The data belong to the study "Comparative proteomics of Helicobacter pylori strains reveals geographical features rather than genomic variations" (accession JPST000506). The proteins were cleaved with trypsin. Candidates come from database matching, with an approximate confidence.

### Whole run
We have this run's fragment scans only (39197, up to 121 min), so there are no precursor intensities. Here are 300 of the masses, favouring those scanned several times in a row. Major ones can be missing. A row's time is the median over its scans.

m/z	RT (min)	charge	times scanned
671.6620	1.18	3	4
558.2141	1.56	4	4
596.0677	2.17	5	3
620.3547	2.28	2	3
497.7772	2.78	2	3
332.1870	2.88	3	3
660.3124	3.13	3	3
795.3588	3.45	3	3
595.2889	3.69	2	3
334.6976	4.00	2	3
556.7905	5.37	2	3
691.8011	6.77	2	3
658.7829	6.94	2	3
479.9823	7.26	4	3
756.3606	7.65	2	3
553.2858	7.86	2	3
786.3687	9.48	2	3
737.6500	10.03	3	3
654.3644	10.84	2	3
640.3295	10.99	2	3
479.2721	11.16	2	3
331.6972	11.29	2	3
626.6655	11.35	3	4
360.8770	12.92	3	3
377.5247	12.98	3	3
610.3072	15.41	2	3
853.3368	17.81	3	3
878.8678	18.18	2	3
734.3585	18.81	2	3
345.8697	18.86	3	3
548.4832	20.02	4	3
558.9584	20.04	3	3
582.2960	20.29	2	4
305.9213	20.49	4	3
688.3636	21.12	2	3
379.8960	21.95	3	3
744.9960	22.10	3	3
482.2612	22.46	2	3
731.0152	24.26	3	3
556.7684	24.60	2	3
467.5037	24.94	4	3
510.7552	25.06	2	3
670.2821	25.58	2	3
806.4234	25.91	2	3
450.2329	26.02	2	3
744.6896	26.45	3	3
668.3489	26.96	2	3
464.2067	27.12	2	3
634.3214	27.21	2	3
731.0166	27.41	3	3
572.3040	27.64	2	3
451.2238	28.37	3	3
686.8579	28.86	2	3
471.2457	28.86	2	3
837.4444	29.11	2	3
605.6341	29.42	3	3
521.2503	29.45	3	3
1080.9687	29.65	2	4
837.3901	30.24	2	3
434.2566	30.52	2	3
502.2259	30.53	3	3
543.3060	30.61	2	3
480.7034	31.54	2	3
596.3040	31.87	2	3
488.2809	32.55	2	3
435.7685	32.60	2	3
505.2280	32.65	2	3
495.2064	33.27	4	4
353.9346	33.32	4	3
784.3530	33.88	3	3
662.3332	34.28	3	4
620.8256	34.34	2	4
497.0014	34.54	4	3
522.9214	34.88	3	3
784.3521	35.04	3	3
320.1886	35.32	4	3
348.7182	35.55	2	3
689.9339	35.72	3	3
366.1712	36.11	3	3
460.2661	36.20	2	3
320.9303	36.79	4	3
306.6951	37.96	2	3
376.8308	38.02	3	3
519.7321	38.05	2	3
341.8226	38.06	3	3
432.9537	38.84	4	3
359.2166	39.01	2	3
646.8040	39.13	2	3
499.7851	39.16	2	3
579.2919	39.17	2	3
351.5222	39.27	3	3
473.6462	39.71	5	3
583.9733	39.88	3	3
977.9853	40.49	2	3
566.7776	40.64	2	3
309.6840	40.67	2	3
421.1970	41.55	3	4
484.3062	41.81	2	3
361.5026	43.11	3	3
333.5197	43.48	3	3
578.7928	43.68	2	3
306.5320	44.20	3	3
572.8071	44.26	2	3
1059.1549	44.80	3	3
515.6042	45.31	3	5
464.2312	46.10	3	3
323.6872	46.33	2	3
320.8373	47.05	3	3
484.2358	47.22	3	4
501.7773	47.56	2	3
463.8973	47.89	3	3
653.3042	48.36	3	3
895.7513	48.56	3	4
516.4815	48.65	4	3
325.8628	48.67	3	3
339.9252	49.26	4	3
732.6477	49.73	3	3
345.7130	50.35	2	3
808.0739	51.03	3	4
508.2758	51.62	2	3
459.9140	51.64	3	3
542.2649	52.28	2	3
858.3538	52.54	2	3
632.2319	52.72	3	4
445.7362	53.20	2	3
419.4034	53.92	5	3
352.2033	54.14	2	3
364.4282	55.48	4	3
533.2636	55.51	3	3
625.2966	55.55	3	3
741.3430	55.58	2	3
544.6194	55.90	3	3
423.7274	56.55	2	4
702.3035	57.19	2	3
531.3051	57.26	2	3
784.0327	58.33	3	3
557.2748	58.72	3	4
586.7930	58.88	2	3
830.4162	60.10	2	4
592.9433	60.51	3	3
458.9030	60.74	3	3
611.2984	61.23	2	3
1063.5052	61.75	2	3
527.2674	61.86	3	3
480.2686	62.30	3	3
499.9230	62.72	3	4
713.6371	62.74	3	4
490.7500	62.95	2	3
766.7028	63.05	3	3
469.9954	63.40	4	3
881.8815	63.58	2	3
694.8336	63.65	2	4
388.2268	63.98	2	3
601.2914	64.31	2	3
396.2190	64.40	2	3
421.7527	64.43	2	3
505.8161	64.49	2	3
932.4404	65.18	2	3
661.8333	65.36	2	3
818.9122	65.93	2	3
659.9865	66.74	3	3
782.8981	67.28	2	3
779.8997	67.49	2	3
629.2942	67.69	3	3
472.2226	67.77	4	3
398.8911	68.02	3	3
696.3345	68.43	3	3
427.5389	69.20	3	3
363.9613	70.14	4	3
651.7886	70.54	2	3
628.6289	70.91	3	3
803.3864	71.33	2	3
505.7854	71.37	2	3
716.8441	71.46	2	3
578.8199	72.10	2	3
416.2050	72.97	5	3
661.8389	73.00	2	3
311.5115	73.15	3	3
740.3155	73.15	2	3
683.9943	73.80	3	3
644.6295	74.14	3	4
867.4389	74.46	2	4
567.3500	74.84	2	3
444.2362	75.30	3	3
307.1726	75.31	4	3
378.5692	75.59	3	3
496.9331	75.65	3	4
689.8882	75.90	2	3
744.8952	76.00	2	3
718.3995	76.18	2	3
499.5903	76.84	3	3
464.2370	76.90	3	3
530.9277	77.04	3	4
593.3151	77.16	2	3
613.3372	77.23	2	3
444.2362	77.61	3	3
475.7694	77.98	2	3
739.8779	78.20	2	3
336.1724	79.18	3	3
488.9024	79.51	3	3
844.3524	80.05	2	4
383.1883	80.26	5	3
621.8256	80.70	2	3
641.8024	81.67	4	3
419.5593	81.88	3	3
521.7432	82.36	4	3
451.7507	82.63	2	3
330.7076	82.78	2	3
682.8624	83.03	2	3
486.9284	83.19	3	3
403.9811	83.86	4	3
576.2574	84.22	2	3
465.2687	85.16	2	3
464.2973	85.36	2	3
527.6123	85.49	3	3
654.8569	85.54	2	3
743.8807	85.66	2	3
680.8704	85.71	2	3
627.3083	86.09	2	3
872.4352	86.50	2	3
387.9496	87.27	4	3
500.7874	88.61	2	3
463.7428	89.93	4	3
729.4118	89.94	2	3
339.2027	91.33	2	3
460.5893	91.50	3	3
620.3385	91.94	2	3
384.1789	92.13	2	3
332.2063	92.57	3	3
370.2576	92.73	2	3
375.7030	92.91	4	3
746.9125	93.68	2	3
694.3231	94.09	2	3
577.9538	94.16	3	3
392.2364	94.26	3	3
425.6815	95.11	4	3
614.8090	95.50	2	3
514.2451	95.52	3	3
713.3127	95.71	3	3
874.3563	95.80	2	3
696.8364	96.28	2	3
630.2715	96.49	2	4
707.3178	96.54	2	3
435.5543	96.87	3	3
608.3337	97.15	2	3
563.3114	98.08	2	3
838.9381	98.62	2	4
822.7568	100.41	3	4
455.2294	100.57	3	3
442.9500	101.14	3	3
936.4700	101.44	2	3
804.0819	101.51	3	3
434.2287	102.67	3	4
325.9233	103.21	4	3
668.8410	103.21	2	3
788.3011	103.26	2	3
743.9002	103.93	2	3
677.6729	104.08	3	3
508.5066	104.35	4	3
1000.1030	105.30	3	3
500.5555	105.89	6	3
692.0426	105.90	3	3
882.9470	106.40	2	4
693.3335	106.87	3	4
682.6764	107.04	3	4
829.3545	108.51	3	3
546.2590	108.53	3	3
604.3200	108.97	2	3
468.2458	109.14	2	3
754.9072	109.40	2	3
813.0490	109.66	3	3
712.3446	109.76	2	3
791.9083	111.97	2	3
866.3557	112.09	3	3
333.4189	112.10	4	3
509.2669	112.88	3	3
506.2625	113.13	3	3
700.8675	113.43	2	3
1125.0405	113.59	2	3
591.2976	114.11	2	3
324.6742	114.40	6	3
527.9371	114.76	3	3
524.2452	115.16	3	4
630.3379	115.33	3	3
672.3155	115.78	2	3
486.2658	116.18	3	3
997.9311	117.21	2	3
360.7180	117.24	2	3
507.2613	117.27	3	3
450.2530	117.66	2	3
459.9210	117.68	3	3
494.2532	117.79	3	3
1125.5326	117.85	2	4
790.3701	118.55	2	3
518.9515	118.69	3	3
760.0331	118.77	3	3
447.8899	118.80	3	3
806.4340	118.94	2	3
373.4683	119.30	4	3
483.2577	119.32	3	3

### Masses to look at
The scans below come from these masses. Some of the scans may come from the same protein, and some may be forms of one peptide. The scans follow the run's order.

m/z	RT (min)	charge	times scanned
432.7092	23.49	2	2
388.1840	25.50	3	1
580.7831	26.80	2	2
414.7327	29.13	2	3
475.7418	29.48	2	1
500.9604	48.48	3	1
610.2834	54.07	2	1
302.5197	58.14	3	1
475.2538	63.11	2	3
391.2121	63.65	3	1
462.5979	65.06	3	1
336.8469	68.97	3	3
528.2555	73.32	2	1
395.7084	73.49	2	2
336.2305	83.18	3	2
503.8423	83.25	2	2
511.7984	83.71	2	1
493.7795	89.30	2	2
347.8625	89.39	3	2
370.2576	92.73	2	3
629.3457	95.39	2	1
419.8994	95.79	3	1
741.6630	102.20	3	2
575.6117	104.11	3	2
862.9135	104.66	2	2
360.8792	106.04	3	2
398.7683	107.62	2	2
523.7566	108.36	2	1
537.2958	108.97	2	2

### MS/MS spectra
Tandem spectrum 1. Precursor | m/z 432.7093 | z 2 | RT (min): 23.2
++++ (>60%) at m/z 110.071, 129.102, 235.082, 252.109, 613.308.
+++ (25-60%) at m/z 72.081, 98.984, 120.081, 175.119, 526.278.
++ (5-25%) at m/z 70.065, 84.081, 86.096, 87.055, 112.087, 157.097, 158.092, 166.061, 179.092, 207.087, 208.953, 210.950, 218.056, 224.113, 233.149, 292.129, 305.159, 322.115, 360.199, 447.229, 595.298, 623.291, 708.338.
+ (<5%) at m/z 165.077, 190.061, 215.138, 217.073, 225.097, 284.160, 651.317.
Interpretation: NHSGFFR
Conf.: 95%
From: a variant or close relative of NADH-quinone oxidoreductase subunit G (EGV97_01445, A0A7Z6V1K2)
Peak labels:
a1	87.055
H immonium	110.071
R-17 immonium	112.087
F immonium	120.081
y1-17	158.092
y1	175.119
int(HS-18)	207.087
a2	224.113
int(HS)	225.097
b2-17	235.082
b2	252.109
int(SGF)	292.129
y2-17	305.159
b3-17	322.115
y4	526.278
y5-18	595.298
y5	613.308
Probably co-isolated: GVGGFSGAGR/2 at m/z 432.72, with b2 157.097, y4 360.199, y5 447.229, y7 651.317, y8 708.338

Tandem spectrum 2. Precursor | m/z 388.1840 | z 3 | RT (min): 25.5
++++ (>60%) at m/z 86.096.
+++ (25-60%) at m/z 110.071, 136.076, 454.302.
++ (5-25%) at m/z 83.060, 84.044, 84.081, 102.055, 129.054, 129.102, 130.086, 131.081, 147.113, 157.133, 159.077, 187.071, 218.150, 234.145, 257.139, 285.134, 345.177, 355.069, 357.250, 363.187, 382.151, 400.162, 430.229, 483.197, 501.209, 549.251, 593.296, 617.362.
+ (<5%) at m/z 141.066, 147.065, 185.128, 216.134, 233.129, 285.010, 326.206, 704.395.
Interpretation: HFDTLGEESK
Conf.: 99%
From: NADH-quinone oxidoreductase subunit G (EGV97_01445, A0A7Z6V1K2)
Peak labels:
E-18 immonium	84.044
K-17 immonium	84.081
L/I immonium	86.096
E immonium	102.055
H immonium	110.071
y1-18	129.102
y1-17	130.086
y1	147.113
int(GE-28)	159.077
int(GE)	187.071
y2-18	216.134
y2	234.145
a2	257.139
b2	285.134
y3-18	345.177
y3	363.187
b3-18	382.151
b3	400.162
b4-18	483.197
b4	501.209
y5	549.251

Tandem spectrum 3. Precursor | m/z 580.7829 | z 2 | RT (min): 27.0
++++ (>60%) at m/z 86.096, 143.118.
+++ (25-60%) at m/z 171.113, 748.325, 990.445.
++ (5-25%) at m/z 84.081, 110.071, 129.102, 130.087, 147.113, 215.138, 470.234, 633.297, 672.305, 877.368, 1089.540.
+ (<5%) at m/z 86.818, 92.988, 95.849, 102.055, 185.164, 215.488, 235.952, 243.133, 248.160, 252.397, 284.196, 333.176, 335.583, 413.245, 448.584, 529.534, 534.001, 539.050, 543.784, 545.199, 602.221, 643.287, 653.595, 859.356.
Interpretation: AVLEDYHGEK
Conf.: 99%
From: Isoleucine--tRNA ligase (ileS, P56456)
Peak labels:
K-17 immonium	84.081
L/I immonium	86.096
E immonium	102.055
H immonium	110.071
y1-18	129.102
y1-17	130.087
a2	143.118
y1	147.113
b2	171.113
int(LE-28)	215.138
int(LE)	243.133
b3	284.196
y3	333.176
y4	470.234
int(EDYH)	545.199
y5	633.297
y6	748.325
y7-18	859.356
y7	877.368
y8	990.445

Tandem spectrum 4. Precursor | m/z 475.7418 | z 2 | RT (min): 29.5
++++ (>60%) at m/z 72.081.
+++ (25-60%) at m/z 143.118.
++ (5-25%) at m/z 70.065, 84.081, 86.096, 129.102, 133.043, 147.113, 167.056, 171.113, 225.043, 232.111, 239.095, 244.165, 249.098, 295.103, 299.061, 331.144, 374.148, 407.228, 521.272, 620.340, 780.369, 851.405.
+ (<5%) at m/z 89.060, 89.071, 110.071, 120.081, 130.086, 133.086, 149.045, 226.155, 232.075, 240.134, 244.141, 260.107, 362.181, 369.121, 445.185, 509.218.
Interpretation: VAC(cam)VNYPK
Conf.: 99%
From: DUF342 domain-containing protein (F7218_07645, A0A7K1P1X4)
Peak labels:
P immonium	70.065
V immonium	72.081
K-17 immonium	84.081
y1-18	129.102
y1-17	130.086
C(cam) immonium	133.043
a2	143.118
y1	147.113
b2	171.113
y2-18	226.155
int(AC(cam))	232.075
int(C(cam)V-28)	232.111
y2	244.165
int(C(cam)V)	260.107
b3	331.144
int(C(cam)VN)	374.148
y3	407.228
int(AC(cam)VN)	445.185
y4	521.272
y5	620.340
y6	780.369
y7	851.405

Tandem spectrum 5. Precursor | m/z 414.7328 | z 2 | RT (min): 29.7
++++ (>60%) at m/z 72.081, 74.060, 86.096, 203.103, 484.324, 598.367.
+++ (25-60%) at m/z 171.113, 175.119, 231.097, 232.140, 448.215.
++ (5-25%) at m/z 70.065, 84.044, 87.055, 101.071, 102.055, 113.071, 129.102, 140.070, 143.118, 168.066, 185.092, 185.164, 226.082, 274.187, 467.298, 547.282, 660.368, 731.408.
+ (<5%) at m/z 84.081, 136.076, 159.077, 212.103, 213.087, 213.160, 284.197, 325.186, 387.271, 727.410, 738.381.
Interpretation: TENPLVR
Conf.: 99%
From: NADH-quinone oxidoreductase subunit G (EGV97_01445, A0A7Z6V1K2)
Peak labels:
P immonium	70.065
V immonium	72.081
a1	74.060
E-18 immonium	84.044
L/I immonium	86.096
N immonium	87.055
E immonium	102.055
y1	175.119
int(LV-28)	185.164
a2	203.103
int(NP)	212.103
b2-18	213.087
int(LV)	213.160
b2	231.097
y2	274.187
int(NPL)	325.186
y3	387.271
y4-17	467.298
y4	484.324
y5	598.367
y6	727.410

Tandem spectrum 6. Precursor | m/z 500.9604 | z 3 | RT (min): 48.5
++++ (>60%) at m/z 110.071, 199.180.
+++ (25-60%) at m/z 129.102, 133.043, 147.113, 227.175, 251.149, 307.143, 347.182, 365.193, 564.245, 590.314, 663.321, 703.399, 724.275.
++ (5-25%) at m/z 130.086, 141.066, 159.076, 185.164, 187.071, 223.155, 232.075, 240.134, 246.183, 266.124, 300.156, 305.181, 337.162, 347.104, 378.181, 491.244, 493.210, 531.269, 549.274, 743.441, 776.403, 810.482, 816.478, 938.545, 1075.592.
Interpretation: IIAQHQSLNHLVK
Conf.: 99%
From: DUF342 domain-containing protein (F7218_07645, A0A7K1P1X4)
Peak labels:
H immonium	110.071
y1-18	129.102
y1-17	130.086
y1	147.113
a2	199.180
b2	227.175
y2	246.183
int(AQH)	337.162
y7	810.482
y8	938.545
y9	1075.592
Probably co-isolated: HLNPSNIC(cam)ADAC(cam)K/3 at m/z 500.56, with b2 251.149, y2 307.143, b3 365.193, y3 378.181, y4 493.210, b5 549.274, y5 564.245, b6 663.321, y6 724.275, b7 776.403

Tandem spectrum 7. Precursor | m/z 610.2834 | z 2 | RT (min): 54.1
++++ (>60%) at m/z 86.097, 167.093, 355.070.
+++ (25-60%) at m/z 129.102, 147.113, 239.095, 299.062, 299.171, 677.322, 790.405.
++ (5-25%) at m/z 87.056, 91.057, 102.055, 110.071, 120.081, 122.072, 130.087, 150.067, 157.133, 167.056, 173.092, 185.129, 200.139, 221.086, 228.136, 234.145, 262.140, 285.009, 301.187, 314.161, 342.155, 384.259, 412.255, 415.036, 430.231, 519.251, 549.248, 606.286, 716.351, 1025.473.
Relative to scan 2, the neutral mass is about 57.02 Da heavier. The peaks in common include scan 2's y1, y2 and y5. Moved by the same mass: that scan's b2 to 342.155.
Interpretation: (cam)-HFDTLGEESK
Conf.: 50%
Competing matches: H(cam)FDTLGEESK (prob. 25%)
Positional isomers that this scan does not fully resolve.
From: NADH-quinone oxidoreductase subunit G (EGV97_01445, A0A7Z6V1K2), if the peptide is right
Peak labels for the leading candidate:
L/I immonium	86.097
E immonium	102.055
H immonium	110.071
F immonium	120.081
y1-18	129.102
y1-17	130.087
y1	147.113
a1	167.093
y2	234.145
a2	314.161
b2	342.155
y5	549.248
y9	1025.473

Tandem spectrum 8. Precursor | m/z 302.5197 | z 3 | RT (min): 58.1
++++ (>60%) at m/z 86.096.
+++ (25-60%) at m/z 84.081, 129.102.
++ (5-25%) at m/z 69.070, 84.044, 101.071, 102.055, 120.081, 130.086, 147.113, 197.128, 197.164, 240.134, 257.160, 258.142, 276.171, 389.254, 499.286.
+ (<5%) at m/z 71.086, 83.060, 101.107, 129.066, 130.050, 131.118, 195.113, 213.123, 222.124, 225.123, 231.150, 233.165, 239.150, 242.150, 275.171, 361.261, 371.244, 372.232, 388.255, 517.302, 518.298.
Interpretation: KFLEIQK
Conf.: 99%
From: Isoleucine--tRNA ligase (ileS, P56456)
Peak labels:
E-18 immonium	84.044
K-17 immonium	84.081
L/I immonium	86.096
Q immonium	101.071
a1	101.107
E immonium	102.055
F immonium	120.081
y1-18	129.102
y1-17	130.086
y1	147.113
int(IQ)	242.150
y2-18	257.160
y2-17	258.142
y2	275.171
b2	276.171
a3	361.261
b3-18	371.244
b3-17	372.232
y3	388.255
b3	389.254
y4-18	499.286
y4	517.302
b4	518.298

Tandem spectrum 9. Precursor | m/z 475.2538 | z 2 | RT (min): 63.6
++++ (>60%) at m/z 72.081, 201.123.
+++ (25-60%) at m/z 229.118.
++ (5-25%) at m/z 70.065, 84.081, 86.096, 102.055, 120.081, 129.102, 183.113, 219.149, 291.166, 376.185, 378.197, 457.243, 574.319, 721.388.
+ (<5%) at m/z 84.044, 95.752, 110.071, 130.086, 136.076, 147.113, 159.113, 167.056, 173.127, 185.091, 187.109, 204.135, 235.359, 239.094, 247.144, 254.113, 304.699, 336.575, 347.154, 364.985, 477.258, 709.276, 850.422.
Interpretation: VEFVPSSGK
Conf.: 99%
From: Isoleucine--tRNA ligase (ileS, P56456)
Peak labels:
P immonium	70.065
V immonium	72.081
E-18 immonium	84.044
K-17 immonium	84.081
E immonium	102.055
F immonium	120.081
y1-18	129.102
y1-17	130.086
y1	147.113
int(PS)	185.091
y2-17	187.109
a2	201.123
y2	204.135
int(FV-28)	219.149
b2	229.118
int(FV)	247.144
y3	291.166
b3	376.185
y4	378.197
b4-18	457.243
y6	574.319
y7	721.388

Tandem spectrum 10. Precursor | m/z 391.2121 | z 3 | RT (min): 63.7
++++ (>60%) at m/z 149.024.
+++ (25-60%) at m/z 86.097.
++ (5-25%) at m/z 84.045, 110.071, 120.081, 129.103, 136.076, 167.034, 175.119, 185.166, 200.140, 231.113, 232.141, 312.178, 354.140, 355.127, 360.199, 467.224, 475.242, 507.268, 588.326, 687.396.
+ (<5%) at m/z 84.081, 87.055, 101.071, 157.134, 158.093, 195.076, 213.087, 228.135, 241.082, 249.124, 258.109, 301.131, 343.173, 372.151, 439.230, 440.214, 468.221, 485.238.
Interpretation: QENIVIYHR
Conf.: 99%
From: DUF342 domain-containing protein (F7218_07645, A0A7K1P1X4)
Peak labels:
E-18 immonium	84.045
L/I immonium	86.097
N immonium	87.055
a1	101.071
H immonium	110.071
Y immonium	136.076
y1-17	158.093
y1	175.119
int(NI-28)	200.140
int(NI)	228.135
b2-17	241.082
b2	258.109
int(YH)	301.131
y2	312.178
b3-18	354.140
b3-17	355.127
b3	372.151
b4-18	467.224
y3	475.242
b4	485.238
y4	588.326
y5	687.396

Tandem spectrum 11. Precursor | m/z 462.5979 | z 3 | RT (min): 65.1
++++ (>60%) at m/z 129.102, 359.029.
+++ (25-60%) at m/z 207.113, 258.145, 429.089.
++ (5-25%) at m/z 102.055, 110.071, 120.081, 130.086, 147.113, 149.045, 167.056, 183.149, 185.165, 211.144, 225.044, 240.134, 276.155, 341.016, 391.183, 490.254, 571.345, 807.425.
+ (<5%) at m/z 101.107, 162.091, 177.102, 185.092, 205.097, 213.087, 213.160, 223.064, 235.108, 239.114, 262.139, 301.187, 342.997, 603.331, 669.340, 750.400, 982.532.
Interpretation: KVITHGFIVDEK
Conf.: 99%
From: Isoleucine--tRNA ligase (ileS, P56456)
Peak labels:
a1	101.107
E immonium	102.055
H immonium	110.071
F immonium	120.081
y1-18	129.102
y1-17	130.086
y1	147.113
b2-17	211.144
y2-18	258.145
y2	276.155
y3	391.183
y4	490.254
y5	603.331
y6	750.400
y7	807.425

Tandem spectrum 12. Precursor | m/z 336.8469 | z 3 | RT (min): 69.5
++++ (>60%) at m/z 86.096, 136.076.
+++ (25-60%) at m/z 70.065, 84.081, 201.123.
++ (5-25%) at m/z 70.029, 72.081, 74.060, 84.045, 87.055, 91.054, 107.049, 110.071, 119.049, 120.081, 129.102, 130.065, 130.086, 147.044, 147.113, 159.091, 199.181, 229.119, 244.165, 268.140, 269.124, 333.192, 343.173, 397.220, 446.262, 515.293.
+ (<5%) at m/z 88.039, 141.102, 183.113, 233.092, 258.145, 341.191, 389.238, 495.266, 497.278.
Interpretation: ERLNYWK
Conf.: 55%
From: Small ribosomal subunit protein bS16 (rpsP, P56023), if the peptide is right
Peak labels:
y1^2+	74.060
E-18 immonium	84.045
K-17 immonium	84.081
L/I immonium	86.096
N immonium	87.055
y1-18	129.102
y1-17	130.086
Y immonium	136.076
y1	147.113
W immonium	159.091
b2-18	268.140
b2-17	269.124
y2	333.192
b4-18	495.266

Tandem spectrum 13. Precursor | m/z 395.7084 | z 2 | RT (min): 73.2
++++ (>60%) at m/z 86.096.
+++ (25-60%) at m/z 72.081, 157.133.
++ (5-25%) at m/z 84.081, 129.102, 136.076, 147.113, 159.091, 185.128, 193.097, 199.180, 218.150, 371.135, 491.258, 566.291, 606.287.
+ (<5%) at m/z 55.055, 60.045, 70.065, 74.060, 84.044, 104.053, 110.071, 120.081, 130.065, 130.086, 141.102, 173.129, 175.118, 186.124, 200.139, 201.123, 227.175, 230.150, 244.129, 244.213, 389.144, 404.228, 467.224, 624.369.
Interpretation: ALDSWAK
Conf.: 99%
From: NADH-quinone oxidoreductase subunit G (EGV97_01445, A0A7Z6V1K2)
Peak labels:
S immonium	60.045
K-17 immonium	84.081
L/I immonium	86.096
y1-18	129.102
y1-17	130.086
y1	147.113
a2	157.133
W immonium	159.091
b2	185.128
y2-18	200.139
y2-17	201.123
y2	218.150
int(DSW-18)	371.135
int(DSW)	389.144
y3	404.228
y4	491.258
y5	606.287

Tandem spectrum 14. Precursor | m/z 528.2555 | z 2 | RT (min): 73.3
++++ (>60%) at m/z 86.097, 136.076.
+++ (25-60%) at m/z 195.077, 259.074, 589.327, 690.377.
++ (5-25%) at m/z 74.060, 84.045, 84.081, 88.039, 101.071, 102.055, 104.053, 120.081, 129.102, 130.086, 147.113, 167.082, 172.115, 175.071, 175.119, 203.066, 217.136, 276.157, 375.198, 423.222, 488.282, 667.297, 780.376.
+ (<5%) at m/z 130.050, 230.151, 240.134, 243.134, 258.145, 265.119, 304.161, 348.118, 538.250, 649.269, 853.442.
Interpretation: DSYTTLAER
Conf.: 99%
From: J domain-containing protein (EGM89_05670, A0AB74KLY8)
Peak labels:
T immonium	74.060
E-18 immonium	84.045
L/I immonium	86.097
a1	88.039
E immonium	102.055
Y immonium	136.076
a2	175.071
y1	175.119
b2	203.066
int(YT)	265.119
y2	304.161
b3-18	348.118
y3	375.198
y4	488.282
y5	589.327
y6	690.377
y7	853.442

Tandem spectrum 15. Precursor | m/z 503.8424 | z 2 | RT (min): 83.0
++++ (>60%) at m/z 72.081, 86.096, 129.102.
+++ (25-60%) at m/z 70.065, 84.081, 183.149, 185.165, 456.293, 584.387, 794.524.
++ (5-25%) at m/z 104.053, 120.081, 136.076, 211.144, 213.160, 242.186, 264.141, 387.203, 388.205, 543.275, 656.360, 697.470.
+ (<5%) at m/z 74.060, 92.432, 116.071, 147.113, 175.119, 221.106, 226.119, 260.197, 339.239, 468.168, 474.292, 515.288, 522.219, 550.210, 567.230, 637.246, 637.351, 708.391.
Interpretation: VLPLKPALR
Conf.: 98%
From: NADH-quinone oxidoreductase subunit G (EGV97_01445, A0A7Z6V1K2)
Peak labels:
P immonium	70.065
V immonium	72.081
K-17 immonium	84.081
L/I immonium	86.096
y1	175.119
int(LP-28)	183.149
a2	185.165
int(LP)	211.144
b2	213.160
int(LK)	242.186
int(PLK)	339.239
y4	456.293
y5	584.387
y6	697.470
y7	794.524

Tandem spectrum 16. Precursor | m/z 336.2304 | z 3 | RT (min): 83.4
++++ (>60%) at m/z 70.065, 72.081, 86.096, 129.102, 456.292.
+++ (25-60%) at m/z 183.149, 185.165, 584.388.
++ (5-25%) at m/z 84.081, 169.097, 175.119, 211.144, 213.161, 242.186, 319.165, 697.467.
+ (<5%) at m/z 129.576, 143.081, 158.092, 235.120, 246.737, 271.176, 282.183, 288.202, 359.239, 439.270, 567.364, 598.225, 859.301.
The same neutral mass as scan 15, at another charge and at about the same time. Recurring here: scan 15's b2, y1, y4, y5 and y6.
Interpretation: VLPLKPALR
Conf.: 99%
From: NADH-quinone oxidoreductase subunit G (EGV97_01445, A0A7Z6V1K2)
Peak labels:
P immonium	70.065
V immonium	72.081
K-17 immonium	84.081
L/I immonium	86.096
y1-17	158.092
int(PA)	169.097
y1	175.119
int(LP-28)	183.149
a2	185.165
int(LP)	211.144
b2	213.161
int(LK)	242.186
y2-17	271.176
int(PAL)	282.183
y2	288.202
y3	359.239
y4-17	439.270
y4	456.292
y5-17	567.364
y5	584.388
y6	697.467

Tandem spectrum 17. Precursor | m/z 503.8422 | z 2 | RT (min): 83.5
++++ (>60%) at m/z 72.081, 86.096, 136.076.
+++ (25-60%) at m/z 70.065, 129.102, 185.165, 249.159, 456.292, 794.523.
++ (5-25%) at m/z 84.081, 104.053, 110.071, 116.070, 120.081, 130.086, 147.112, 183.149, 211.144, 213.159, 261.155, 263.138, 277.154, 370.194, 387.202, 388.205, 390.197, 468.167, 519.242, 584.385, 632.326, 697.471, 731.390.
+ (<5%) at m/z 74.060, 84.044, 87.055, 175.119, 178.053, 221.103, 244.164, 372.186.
The same precursor as scan 15. Recurring here: that scan's b2, y1, y4, y5, y6 and y7.
Interpretation: VLPLKPALR
Conf.: 98%
From: NADH-quinone oxidoreductase subunit G (EGV97_01445, A0A7Z6V1K2)
Peak labels:
P immonium	70.065
V immonium	72.081
K-17 immonium	84.081
L/I immonium	86.096
y1	175.119
int(LP-28)	183.149
a2	185.165
int(LP)	211.144
b2	213.159
y4	456.292
y5	584.385
y6	697.471
y7	794.523
Probably co-isolated: YLVIEENK/2 at m/z 504.27, with y1 147.112, y2 261.155, b2 277.154, y3 390.197, y4 519.242, y5 632.326, y6 731.390

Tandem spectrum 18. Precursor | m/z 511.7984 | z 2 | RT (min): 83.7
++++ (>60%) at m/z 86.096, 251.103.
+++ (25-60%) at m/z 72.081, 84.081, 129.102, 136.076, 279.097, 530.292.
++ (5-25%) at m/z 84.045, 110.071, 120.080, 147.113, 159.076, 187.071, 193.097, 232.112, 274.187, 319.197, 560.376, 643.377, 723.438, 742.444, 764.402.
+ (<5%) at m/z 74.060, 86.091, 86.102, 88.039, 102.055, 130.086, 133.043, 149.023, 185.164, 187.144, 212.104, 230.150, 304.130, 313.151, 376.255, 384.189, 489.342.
Interpretation: DAIYALTKK
Conf.: 99%
From: a variant or close relative of Isoleucine--tRNA ligase (ileS, P56456)
Peak labels:
T immonium	74.060
K-17 immonium	84.081
L/I immonium	86.096
a1	88.039
y1-18	129.102
y1-17	130.086
Y immonium	136.076
y1	147.113
a2	159.076
b2	187.071
y3	376.255
y4	489.342
y5	560.376
y6	723.438

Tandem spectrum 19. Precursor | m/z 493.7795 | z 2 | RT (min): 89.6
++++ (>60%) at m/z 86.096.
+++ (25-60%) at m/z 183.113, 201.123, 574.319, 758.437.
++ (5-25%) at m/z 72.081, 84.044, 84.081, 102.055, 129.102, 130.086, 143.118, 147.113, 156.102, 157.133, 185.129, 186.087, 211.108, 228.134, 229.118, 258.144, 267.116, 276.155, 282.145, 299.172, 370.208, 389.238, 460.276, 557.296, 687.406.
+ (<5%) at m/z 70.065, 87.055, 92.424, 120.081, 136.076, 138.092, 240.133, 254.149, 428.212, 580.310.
Interpretation: EVALNAIEK
Conf.: 99%
From: a variant or close relative of Isoleucine--tRNA ligase (ileS, P56456)
Peak labels:
V immonium	72.081
E-18 immonium	84.044
K-17 immonium	84.081
L/I immonium	86.096
N immonium	87.055
a1	102.055
y1-18	129.102
y1-17	130.086
y1	147.113
int(AL-28)	157.133
int(AL)	185.129
int(NA)	186.087
a2	201.123
b2-18	211.108
int(LN)	228.134
b2	229.118
y2-18	258.144
y2	276.155
b3-18	282.145
int(ALN)	299.172
int(ALNA)	370.208
y3	389.238
int(NAIE)	428.212
y4	460.276
y5-17	557.296
y5	574.319
b6-18	580.310
y6	687.406
y7	758.437

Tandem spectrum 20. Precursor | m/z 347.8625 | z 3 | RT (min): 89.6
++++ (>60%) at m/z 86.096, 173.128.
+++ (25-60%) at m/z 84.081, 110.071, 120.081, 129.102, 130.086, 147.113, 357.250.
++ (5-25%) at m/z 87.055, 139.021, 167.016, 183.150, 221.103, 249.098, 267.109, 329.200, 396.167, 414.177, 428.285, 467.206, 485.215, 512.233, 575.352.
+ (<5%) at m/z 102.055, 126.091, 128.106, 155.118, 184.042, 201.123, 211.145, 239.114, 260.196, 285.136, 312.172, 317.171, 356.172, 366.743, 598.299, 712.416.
Interpretation: SLEHFAPIK
Conf.: 99%
From: DUF342 domain-containing protein (F7218_07645, A0A7K1P1X4)
Peak labels:
K-17 immonium	84.081
L/I immonium	86.096
E immonium	102.055
H immonium	110.071
F immonium	120.081
y1-18	129.102
y1-17	130.086
y1	147.113
a2	173.128
int(PI-28)	183.150
b2	201.123
int(PI)	211.145
int(EH-28)	239.114
int(EH-18)	249.098
y2	260.196
int(EH)	267.109
int(HF)	285.136
int(HFA)	356.172
y3	357.250
int(EHF-18)	396.167
int(EHF)	414.177
y4	428.285
int(EHFA)	485.215
y5	575.352
y6	712.416

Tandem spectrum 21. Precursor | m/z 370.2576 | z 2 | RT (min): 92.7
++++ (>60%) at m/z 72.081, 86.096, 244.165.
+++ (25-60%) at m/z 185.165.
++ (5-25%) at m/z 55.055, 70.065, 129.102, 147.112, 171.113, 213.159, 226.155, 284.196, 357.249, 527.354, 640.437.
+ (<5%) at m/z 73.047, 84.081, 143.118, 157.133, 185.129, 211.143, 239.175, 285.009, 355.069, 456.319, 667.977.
Interpretation: VLAVLPK
Conf.: 99%
From: Large ribosomal subunit protein uL24 (rplX, P56049)
Peak labels:
P immonium	70.065
V immonium	72.081
K-17 immonium	84.081
L/I immonium	86.096
y1-18	129.102
int(AV-28)	143.118
y1	147.112
int(LA-28)	157.133
int(AV)	171.113
int(LA)	185.129
a2	185.165
int(LP)	211.143
b2	213.159
y2-18	226.155
y2	244.165
b3	284.196
y3	357.249
y4	456.319
y5	527.354
y6	640.437

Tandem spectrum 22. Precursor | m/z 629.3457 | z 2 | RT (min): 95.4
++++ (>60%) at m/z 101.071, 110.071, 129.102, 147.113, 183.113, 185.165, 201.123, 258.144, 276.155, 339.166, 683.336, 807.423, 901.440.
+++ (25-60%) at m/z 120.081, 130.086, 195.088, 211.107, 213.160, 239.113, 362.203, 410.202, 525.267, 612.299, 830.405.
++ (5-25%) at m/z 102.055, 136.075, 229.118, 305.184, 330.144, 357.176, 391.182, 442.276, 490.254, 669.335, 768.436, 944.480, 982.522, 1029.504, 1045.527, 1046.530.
Compared with scan 11, this peptide measures about 128.10 Da lighter. Shared peaks include that scan's y1, y2, y3, y4 and y7.
Interpretation: VITHGFIVDEK
Conf.: 99%
From: Isoleucine--tRNA ligase (ileS, P56456)
Peak labels:
E immonium	102.055
H immonium	110.071
F immonium	120.081
y1-18	129.102
y1-17	130.086
y1	147.113
a2	185.165
int(HG)	195.088
b2	213.160
int(TH)	239.113
y2-18	258.144
y2	276.155
y3	391.182
y4	490.254
b7	768.436
y7	807.423
y8	944.480
b9	982.522
y9	1045.527
y9 iso1	1046.530
Probably co-isolated: EVQAFASYGSAK/2 at m/z 629.31, with b2 229.118, y3 305.184, b3 357.176, y4 362.203, y5 525.267, y6 612.299, y7 683.336, y8 830.405, y9 901.440, y10 1029.504

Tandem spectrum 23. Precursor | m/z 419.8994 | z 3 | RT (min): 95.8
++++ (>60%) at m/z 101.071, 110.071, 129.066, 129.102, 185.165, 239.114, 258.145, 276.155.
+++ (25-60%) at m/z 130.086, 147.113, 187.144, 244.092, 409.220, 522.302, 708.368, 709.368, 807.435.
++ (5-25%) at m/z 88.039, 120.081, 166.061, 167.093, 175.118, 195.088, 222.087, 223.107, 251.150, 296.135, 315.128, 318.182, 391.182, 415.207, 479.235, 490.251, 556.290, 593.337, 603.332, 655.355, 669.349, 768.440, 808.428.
Same neutral mass as scan 22, in a different charge state and at about the same time. The peaks in common include scan 22's b7, y1, y2, y3 and y4.
Interpretation: VITHGFIVDEK
Conf.: 99%
From: Isoleucine--tRNA ligase (ileS, P56456)
Peak labels:
D immonium	88.039
H immonium	110.071
F immonium	120.081
y1-18	129.102
y1-17	130.086
y1	147.113
int(HG-28)	167.093
a2	185.165
int(HG)	195.088
int(TH)	239.114
y2-18	258.145
y2	276.155
int(THG)	296.135
int(GFI)	318.182
y3	391.182
int(ITHG)	409.220
y4	490.251
b10^2+	556.290
y5	603.332
b6	655.355
b7	768.440

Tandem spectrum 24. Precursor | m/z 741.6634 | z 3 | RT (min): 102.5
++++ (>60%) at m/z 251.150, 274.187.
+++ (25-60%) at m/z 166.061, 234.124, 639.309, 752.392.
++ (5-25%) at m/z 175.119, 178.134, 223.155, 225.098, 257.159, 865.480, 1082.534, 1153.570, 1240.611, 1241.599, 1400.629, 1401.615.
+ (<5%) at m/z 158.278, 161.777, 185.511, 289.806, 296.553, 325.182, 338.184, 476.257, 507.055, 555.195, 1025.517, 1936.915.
Interpretation: IHSTC(cam)SHC(cam)SAGC(cam)LISYDVR
Conf.: 99%
From: NADH-quinone oxidoreductase subunit G (EGV97_01445, A0A7Z6V1K2)
Peak labels:
y1	175.119
a2	223.155
int(HS)	225.098
b2	251.150
y2-17	257.159
y2	274.187
b3	338.184
y5	639.309
y6	752.392
y7	865.480
y8	1025.517
y9	1082.534
y10	1153.570
y11	1240.611
y12	1400.629

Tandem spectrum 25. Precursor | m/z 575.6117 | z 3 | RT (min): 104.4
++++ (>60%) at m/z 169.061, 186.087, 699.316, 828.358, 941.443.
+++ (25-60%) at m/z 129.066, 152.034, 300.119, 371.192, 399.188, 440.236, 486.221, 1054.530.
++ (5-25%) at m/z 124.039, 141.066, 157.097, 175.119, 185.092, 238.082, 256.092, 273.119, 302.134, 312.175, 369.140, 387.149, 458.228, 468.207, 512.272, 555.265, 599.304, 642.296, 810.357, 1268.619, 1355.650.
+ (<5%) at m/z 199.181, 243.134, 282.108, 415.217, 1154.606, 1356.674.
Interpretation: GQSPSDVILEGSDQHR
Conf.: 99%
From: Isoleucine--tRNA ligase (ileS, P56456)
Peak labels:
int(SP-28)	157.097
b2-17	169.061
y1	175.119
int(SP)	185.092
b2	186.087
int(LE)	243.134
b3-17	256.092
b3	273.119
int(PSD-18)	282.108
int(PSD)	300.119
int(SDV)	302.134
y2	312.175
int(SPSD)	387.149
int(PSDV)	399.188
int(SDVI)	415.217
y3	440.236
int(PSDVI)	512.272
y4	555.265
y5	642.296
y6	699.316
y7	828.358
y8	941.443
y9	1054.530
y11	1268.619
y12	1355.650

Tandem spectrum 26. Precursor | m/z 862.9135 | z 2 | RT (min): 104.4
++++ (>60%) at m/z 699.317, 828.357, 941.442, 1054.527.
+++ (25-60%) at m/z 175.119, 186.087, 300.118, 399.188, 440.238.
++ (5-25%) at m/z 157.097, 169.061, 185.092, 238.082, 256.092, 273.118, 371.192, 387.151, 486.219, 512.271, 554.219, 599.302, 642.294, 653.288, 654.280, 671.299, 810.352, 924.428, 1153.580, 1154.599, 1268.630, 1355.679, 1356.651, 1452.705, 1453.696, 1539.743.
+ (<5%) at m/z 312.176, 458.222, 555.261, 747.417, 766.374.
The same neutral mass as scan 25, at another charge and at about the same time. Recurring here: scan 25's y3, y4, y5, y6, y7, y8, y9 and y11.
Interpretation: GQSPSDVILEGSDQHR
Conf.: 99%
From: Isoleucine--tRNA ligase (ileS, P56456)
Peak labels:
int(SP-28)	157.097
b2-17	169.061
y1	175.119
int(SP)	185.092
b2	186.087
b3-17	256.092
b3	273.118
int(PSD)	300.118
y2	312.176
int(SPSD)	387.151
int(PSDV)	399.188
y3	440.238
int(PSDVI)	512.271
b6-18	554.219
y4	555.261
y5	642.294
b7-18	653.288
b7-17	654.280
b7	671.299
y6	699.317
b8-18	766.374
y7-18	810.352
y7	828.357
y8	941.442
y9	1054.527
y11	1268.630
y13	1452.705
y13 iso1	1453.696
y14	1539.743

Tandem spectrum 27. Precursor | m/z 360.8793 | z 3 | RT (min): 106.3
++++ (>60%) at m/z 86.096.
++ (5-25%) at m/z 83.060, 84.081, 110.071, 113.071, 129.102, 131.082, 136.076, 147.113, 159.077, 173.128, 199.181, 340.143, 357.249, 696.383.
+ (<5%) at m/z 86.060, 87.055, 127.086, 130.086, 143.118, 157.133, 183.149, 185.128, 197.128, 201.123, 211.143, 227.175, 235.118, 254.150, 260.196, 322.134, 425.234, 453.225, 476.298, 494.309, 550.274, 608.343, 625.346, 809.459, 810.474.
Interpretation: ASLIAMHPIK
Conf.: 99%
From: NADH-quinone oxidoreductase subunit G (EGV97_01445, A0A7Z6V1K2)
Peak labels:
K-17 immonium	84.081
L/I immonium	86.096
H immonium	110.071
y1-18	129.102
y1-17	130.086
a2	131.082
y1	147.113
int(IA-28)	157.133
b2	159.077
int(SL-28)	173.128
int(PI-28)	183.149
int(IA)	185.128
int(LI-28)	199.181
int(SL)	201.123
int(PI)	211.143
int(LI)	227.175
int(HP)	235.118
b3-18	254.150
y2	260.196
int(AMH)	340.143
y3	357.249
int(IAMH)	453.225
y4-18	476.298
y4	494.309
y5	625.346
y6	696.383
y7	809.459

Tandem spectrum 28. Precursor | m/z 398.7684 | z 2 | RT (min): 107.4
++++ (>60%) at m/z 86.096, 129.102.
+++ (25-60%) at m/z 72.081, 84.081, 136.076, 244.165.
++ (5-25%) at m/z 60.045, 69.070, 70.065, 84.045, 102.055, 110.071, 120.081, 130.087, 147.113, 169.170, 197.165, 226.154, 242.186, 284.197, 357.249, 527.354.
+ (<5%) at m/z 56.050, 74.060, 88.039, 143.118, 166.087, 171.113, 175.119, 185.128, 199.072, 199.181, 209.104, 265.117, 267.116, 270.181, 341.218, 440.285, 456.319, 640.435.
Compared with scan 21, the neutral mass is about 57.02 Da heavier. Recurring here: scan 21's y1, y2, y3, y4, y5 and y6. Moved by the same mass: that scan's b2 to 270.181, b3 to 341.218.
Interpretation: (cam)-VLAVLPK
Conf.: 90%
From: Large ribosomal subunit protein uL24 (rplX, P56049)
Peak labels:
P immonium	70.065
V immonium	72.081
K-17 immonium	84.081
L/I immonium	86.096
a1	129.102
y1-17	130.087
int(AV-28)	143.118
y1	147.113
int(AV)	171.113
int(LA)	185.128
y2-18	226.154
a2	242.186
y2	244.165
b2	270.181
int(LAV)	284.197
b3	341.218
y3	357.249
b4	440.285
y4	456.319
y5	527.354
y6	640.435

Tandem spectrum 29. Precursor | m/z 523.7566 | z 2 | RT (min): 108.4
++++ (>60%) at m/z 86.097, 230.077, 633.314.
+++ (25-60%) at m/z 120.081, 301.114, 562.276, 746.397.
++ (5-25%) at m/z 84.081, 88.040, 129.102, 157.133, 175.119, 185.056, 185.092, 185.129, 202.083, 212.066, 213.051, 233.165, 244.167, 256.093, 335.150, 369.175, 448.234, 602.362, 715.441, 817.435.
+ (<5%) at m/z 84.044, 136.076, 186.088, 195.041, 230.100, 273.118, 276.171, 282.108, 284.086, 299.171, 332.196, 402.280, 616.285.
Interpretation: DNALANLC(cam)R
Conf.: 99%
From: NADH-quinone oxidoreductase subunit G (EGV97_01445, A0A7Z6V1K2)
Peak labels:
L/I immonium	86.097
a1	88.040
int(AL-28)	157.133
y1	175.119
int(AL)	185.129
int(NA)	186.088
a2	202.083
b2-18	212.066
b2-17	213.051
b2	230.077
a3	273.118
b3-17	284.086
int(NAL)	299.171
b3	301.114
y2	335.150
y3	448.234
y4	562.276
y5-17	616.285
y5	633.314
y6	746.397
y7	817.435

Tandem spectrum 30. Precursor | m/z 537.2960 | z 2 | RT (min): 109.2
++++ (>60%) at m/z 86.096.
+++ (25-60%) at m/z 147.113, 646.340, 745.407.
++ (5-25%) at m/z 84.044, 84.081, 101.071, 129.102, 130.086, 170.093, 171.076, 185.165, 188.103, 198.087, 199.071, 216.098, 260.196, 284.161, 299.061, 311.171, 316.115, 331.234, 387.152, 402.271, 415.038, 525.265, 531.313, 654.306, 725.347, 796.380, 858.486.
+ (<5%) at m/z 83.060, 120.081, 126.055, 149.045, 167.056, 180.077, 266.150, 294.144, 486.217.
Interpretation: QSIVDEAALK
Conf.: 99%
From: NADH-quinone oxidoreductase subunit G (EGV97_01445, A0A7Z6V1K2)
Peak labels:
E-18 immonium	84.044
K-17 immonium	84.081
L/I immonium	86.096
a1	101.071
y1-18	129.102
y1-17	130.086
y1	147.113
a2	188.103
b2-18	198.087
b2-17	199.071
b2	216.098
y2	260.196
b3-18	311.171
int(DEA)	316.115
y3	331.234
int(DEAA)	387.152
y4	402.271
b5-18	525.265
y5	531.313
y6	646.340
b6-18	654.306
b7-18	725.347
y7	745.407
b8-18	796.380
y8	858.486

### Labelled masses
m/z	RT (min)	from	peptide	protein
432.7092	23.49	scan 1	NHSGFFR	a variant or close relative of NADH-quinone oxidoreductase subunit G (A0A7Z6V1K2)
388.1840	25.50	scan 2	HFDTLGEESK	NADH-quinone oxidoreductase subunit G (A0A7Z6V1K2)
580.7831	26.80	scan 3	AVLEDYHGEK	ileS
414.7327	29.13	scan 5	TENPLVR	NADH-quinone oxidoreductase subunit G (A0A7Z6V1K2)
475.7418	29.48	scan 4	VAC(cam)VNYPK	DUF342 domain-containing protein (A0A7K1P1X4)
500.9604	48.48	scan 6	IIAQHQSLNHLVK	DUF342 domain-containing protein (A0A7K1P1X4)
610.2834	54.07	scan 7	(cam)-HFDTLGEESK (uncertain)	NADH-quinone oxidoreductase subunit G (A0A7Z6V1K2), if the peptide is right
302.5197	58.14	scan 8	KFLEIQK	ileS
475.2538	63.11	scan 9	VEFVPSSGK	ileS
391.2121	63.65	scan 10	QENIVIYHR	DUF342 domain-containing protein (A0A7K1P1X4)
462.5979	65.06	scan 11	KVITHGFIVDEK	ileS
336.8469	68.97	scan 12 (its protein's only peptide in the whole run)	ERLNYWK (uncertain)	rpsP, if the peptide is right (rests on one peptide)
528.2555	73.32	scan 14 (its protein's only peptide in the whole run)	DSYTTLAER	J domain-containing protein (A0AB74KLY8) (rests on one peptide)
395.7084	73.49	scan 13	ALDSWAK	NADH-quinone oxidoreductase subunit G (A0A7Z6V1K2)
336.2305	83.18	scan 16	VLPLKPALR	NADH-quinone oxidoreductase subunit G (A0A7Z6V1K2)
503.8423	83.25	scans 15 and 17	VLPLKPALR	NADH-quinone oxidoreductase subunit G (A0A7Z6V1K2)
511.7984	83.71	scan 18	DAIYALTKK	a variant or close relative of ileS
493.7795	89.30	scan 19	EVALNAIEK	a variant or close relative of ileS
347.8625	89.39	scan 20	SLEHFAPIK	DUF342 domain-containing protein (A0A7K1P1X4)
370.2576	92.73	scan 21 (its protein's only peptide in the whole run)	VLAVLPK	rplX (rests on one peptide)
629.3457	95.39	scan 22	VITHGFIVDEK	ileS
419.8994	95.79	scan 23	VITHGFIVDEK	ileS
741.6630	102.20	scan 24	IHSTC(cam)SHC(cam)SAGC(cam)LISYDVR	NADH-quinone oxidoreductase subunit G (A0A7Z6V1K2)
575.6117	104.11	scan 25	GQSPSDVILEGSDQHR	ileS
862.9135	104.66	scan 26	GQSPSDVILEGSDQHR	ileS
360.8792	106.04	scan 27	ASLIAMHPIK	NADH-quinone oxidoreductase subunit G (A0A7Z6V1K2)
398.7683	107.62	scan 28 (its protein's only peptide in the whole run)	(cam)-VLAVLPK	rplX (rests on one peptide)
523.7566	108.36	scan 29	DNALANLC(cam)R	NADH-quinone oxidoreductase subunit G (A0A7Z6V1K2)
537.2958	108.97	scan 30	QSIVDEAALK	NADH-quinone oxidoreductase subunit G (A0A7Z6V1K2)

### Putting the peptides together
- Scans 1, 2, 5, 13, 15, 16, 17, 24, 27, 29 and 30: 9 peptides of NADH-quinone oxidoreductase subunit G (EGV97_01445, A0A7Z6V1K2) or of its close relatives. Scan 7 may belong here too.
- Scans 3, 8, 9, 11, 18, 19, 22, 23, 25 and 26: 8 peptides of Isoleucine--tRNA ligase (ileS, P56456) or of its close relatives.
- Scans 4, 6, 10 and 20: 4 peptides of DUF342 domain-containing protein (F7218_07645, A0A7K1P1X4). These scans cover residues 2-10, 220-227, 476-488 and 569-577 of its 614 residues.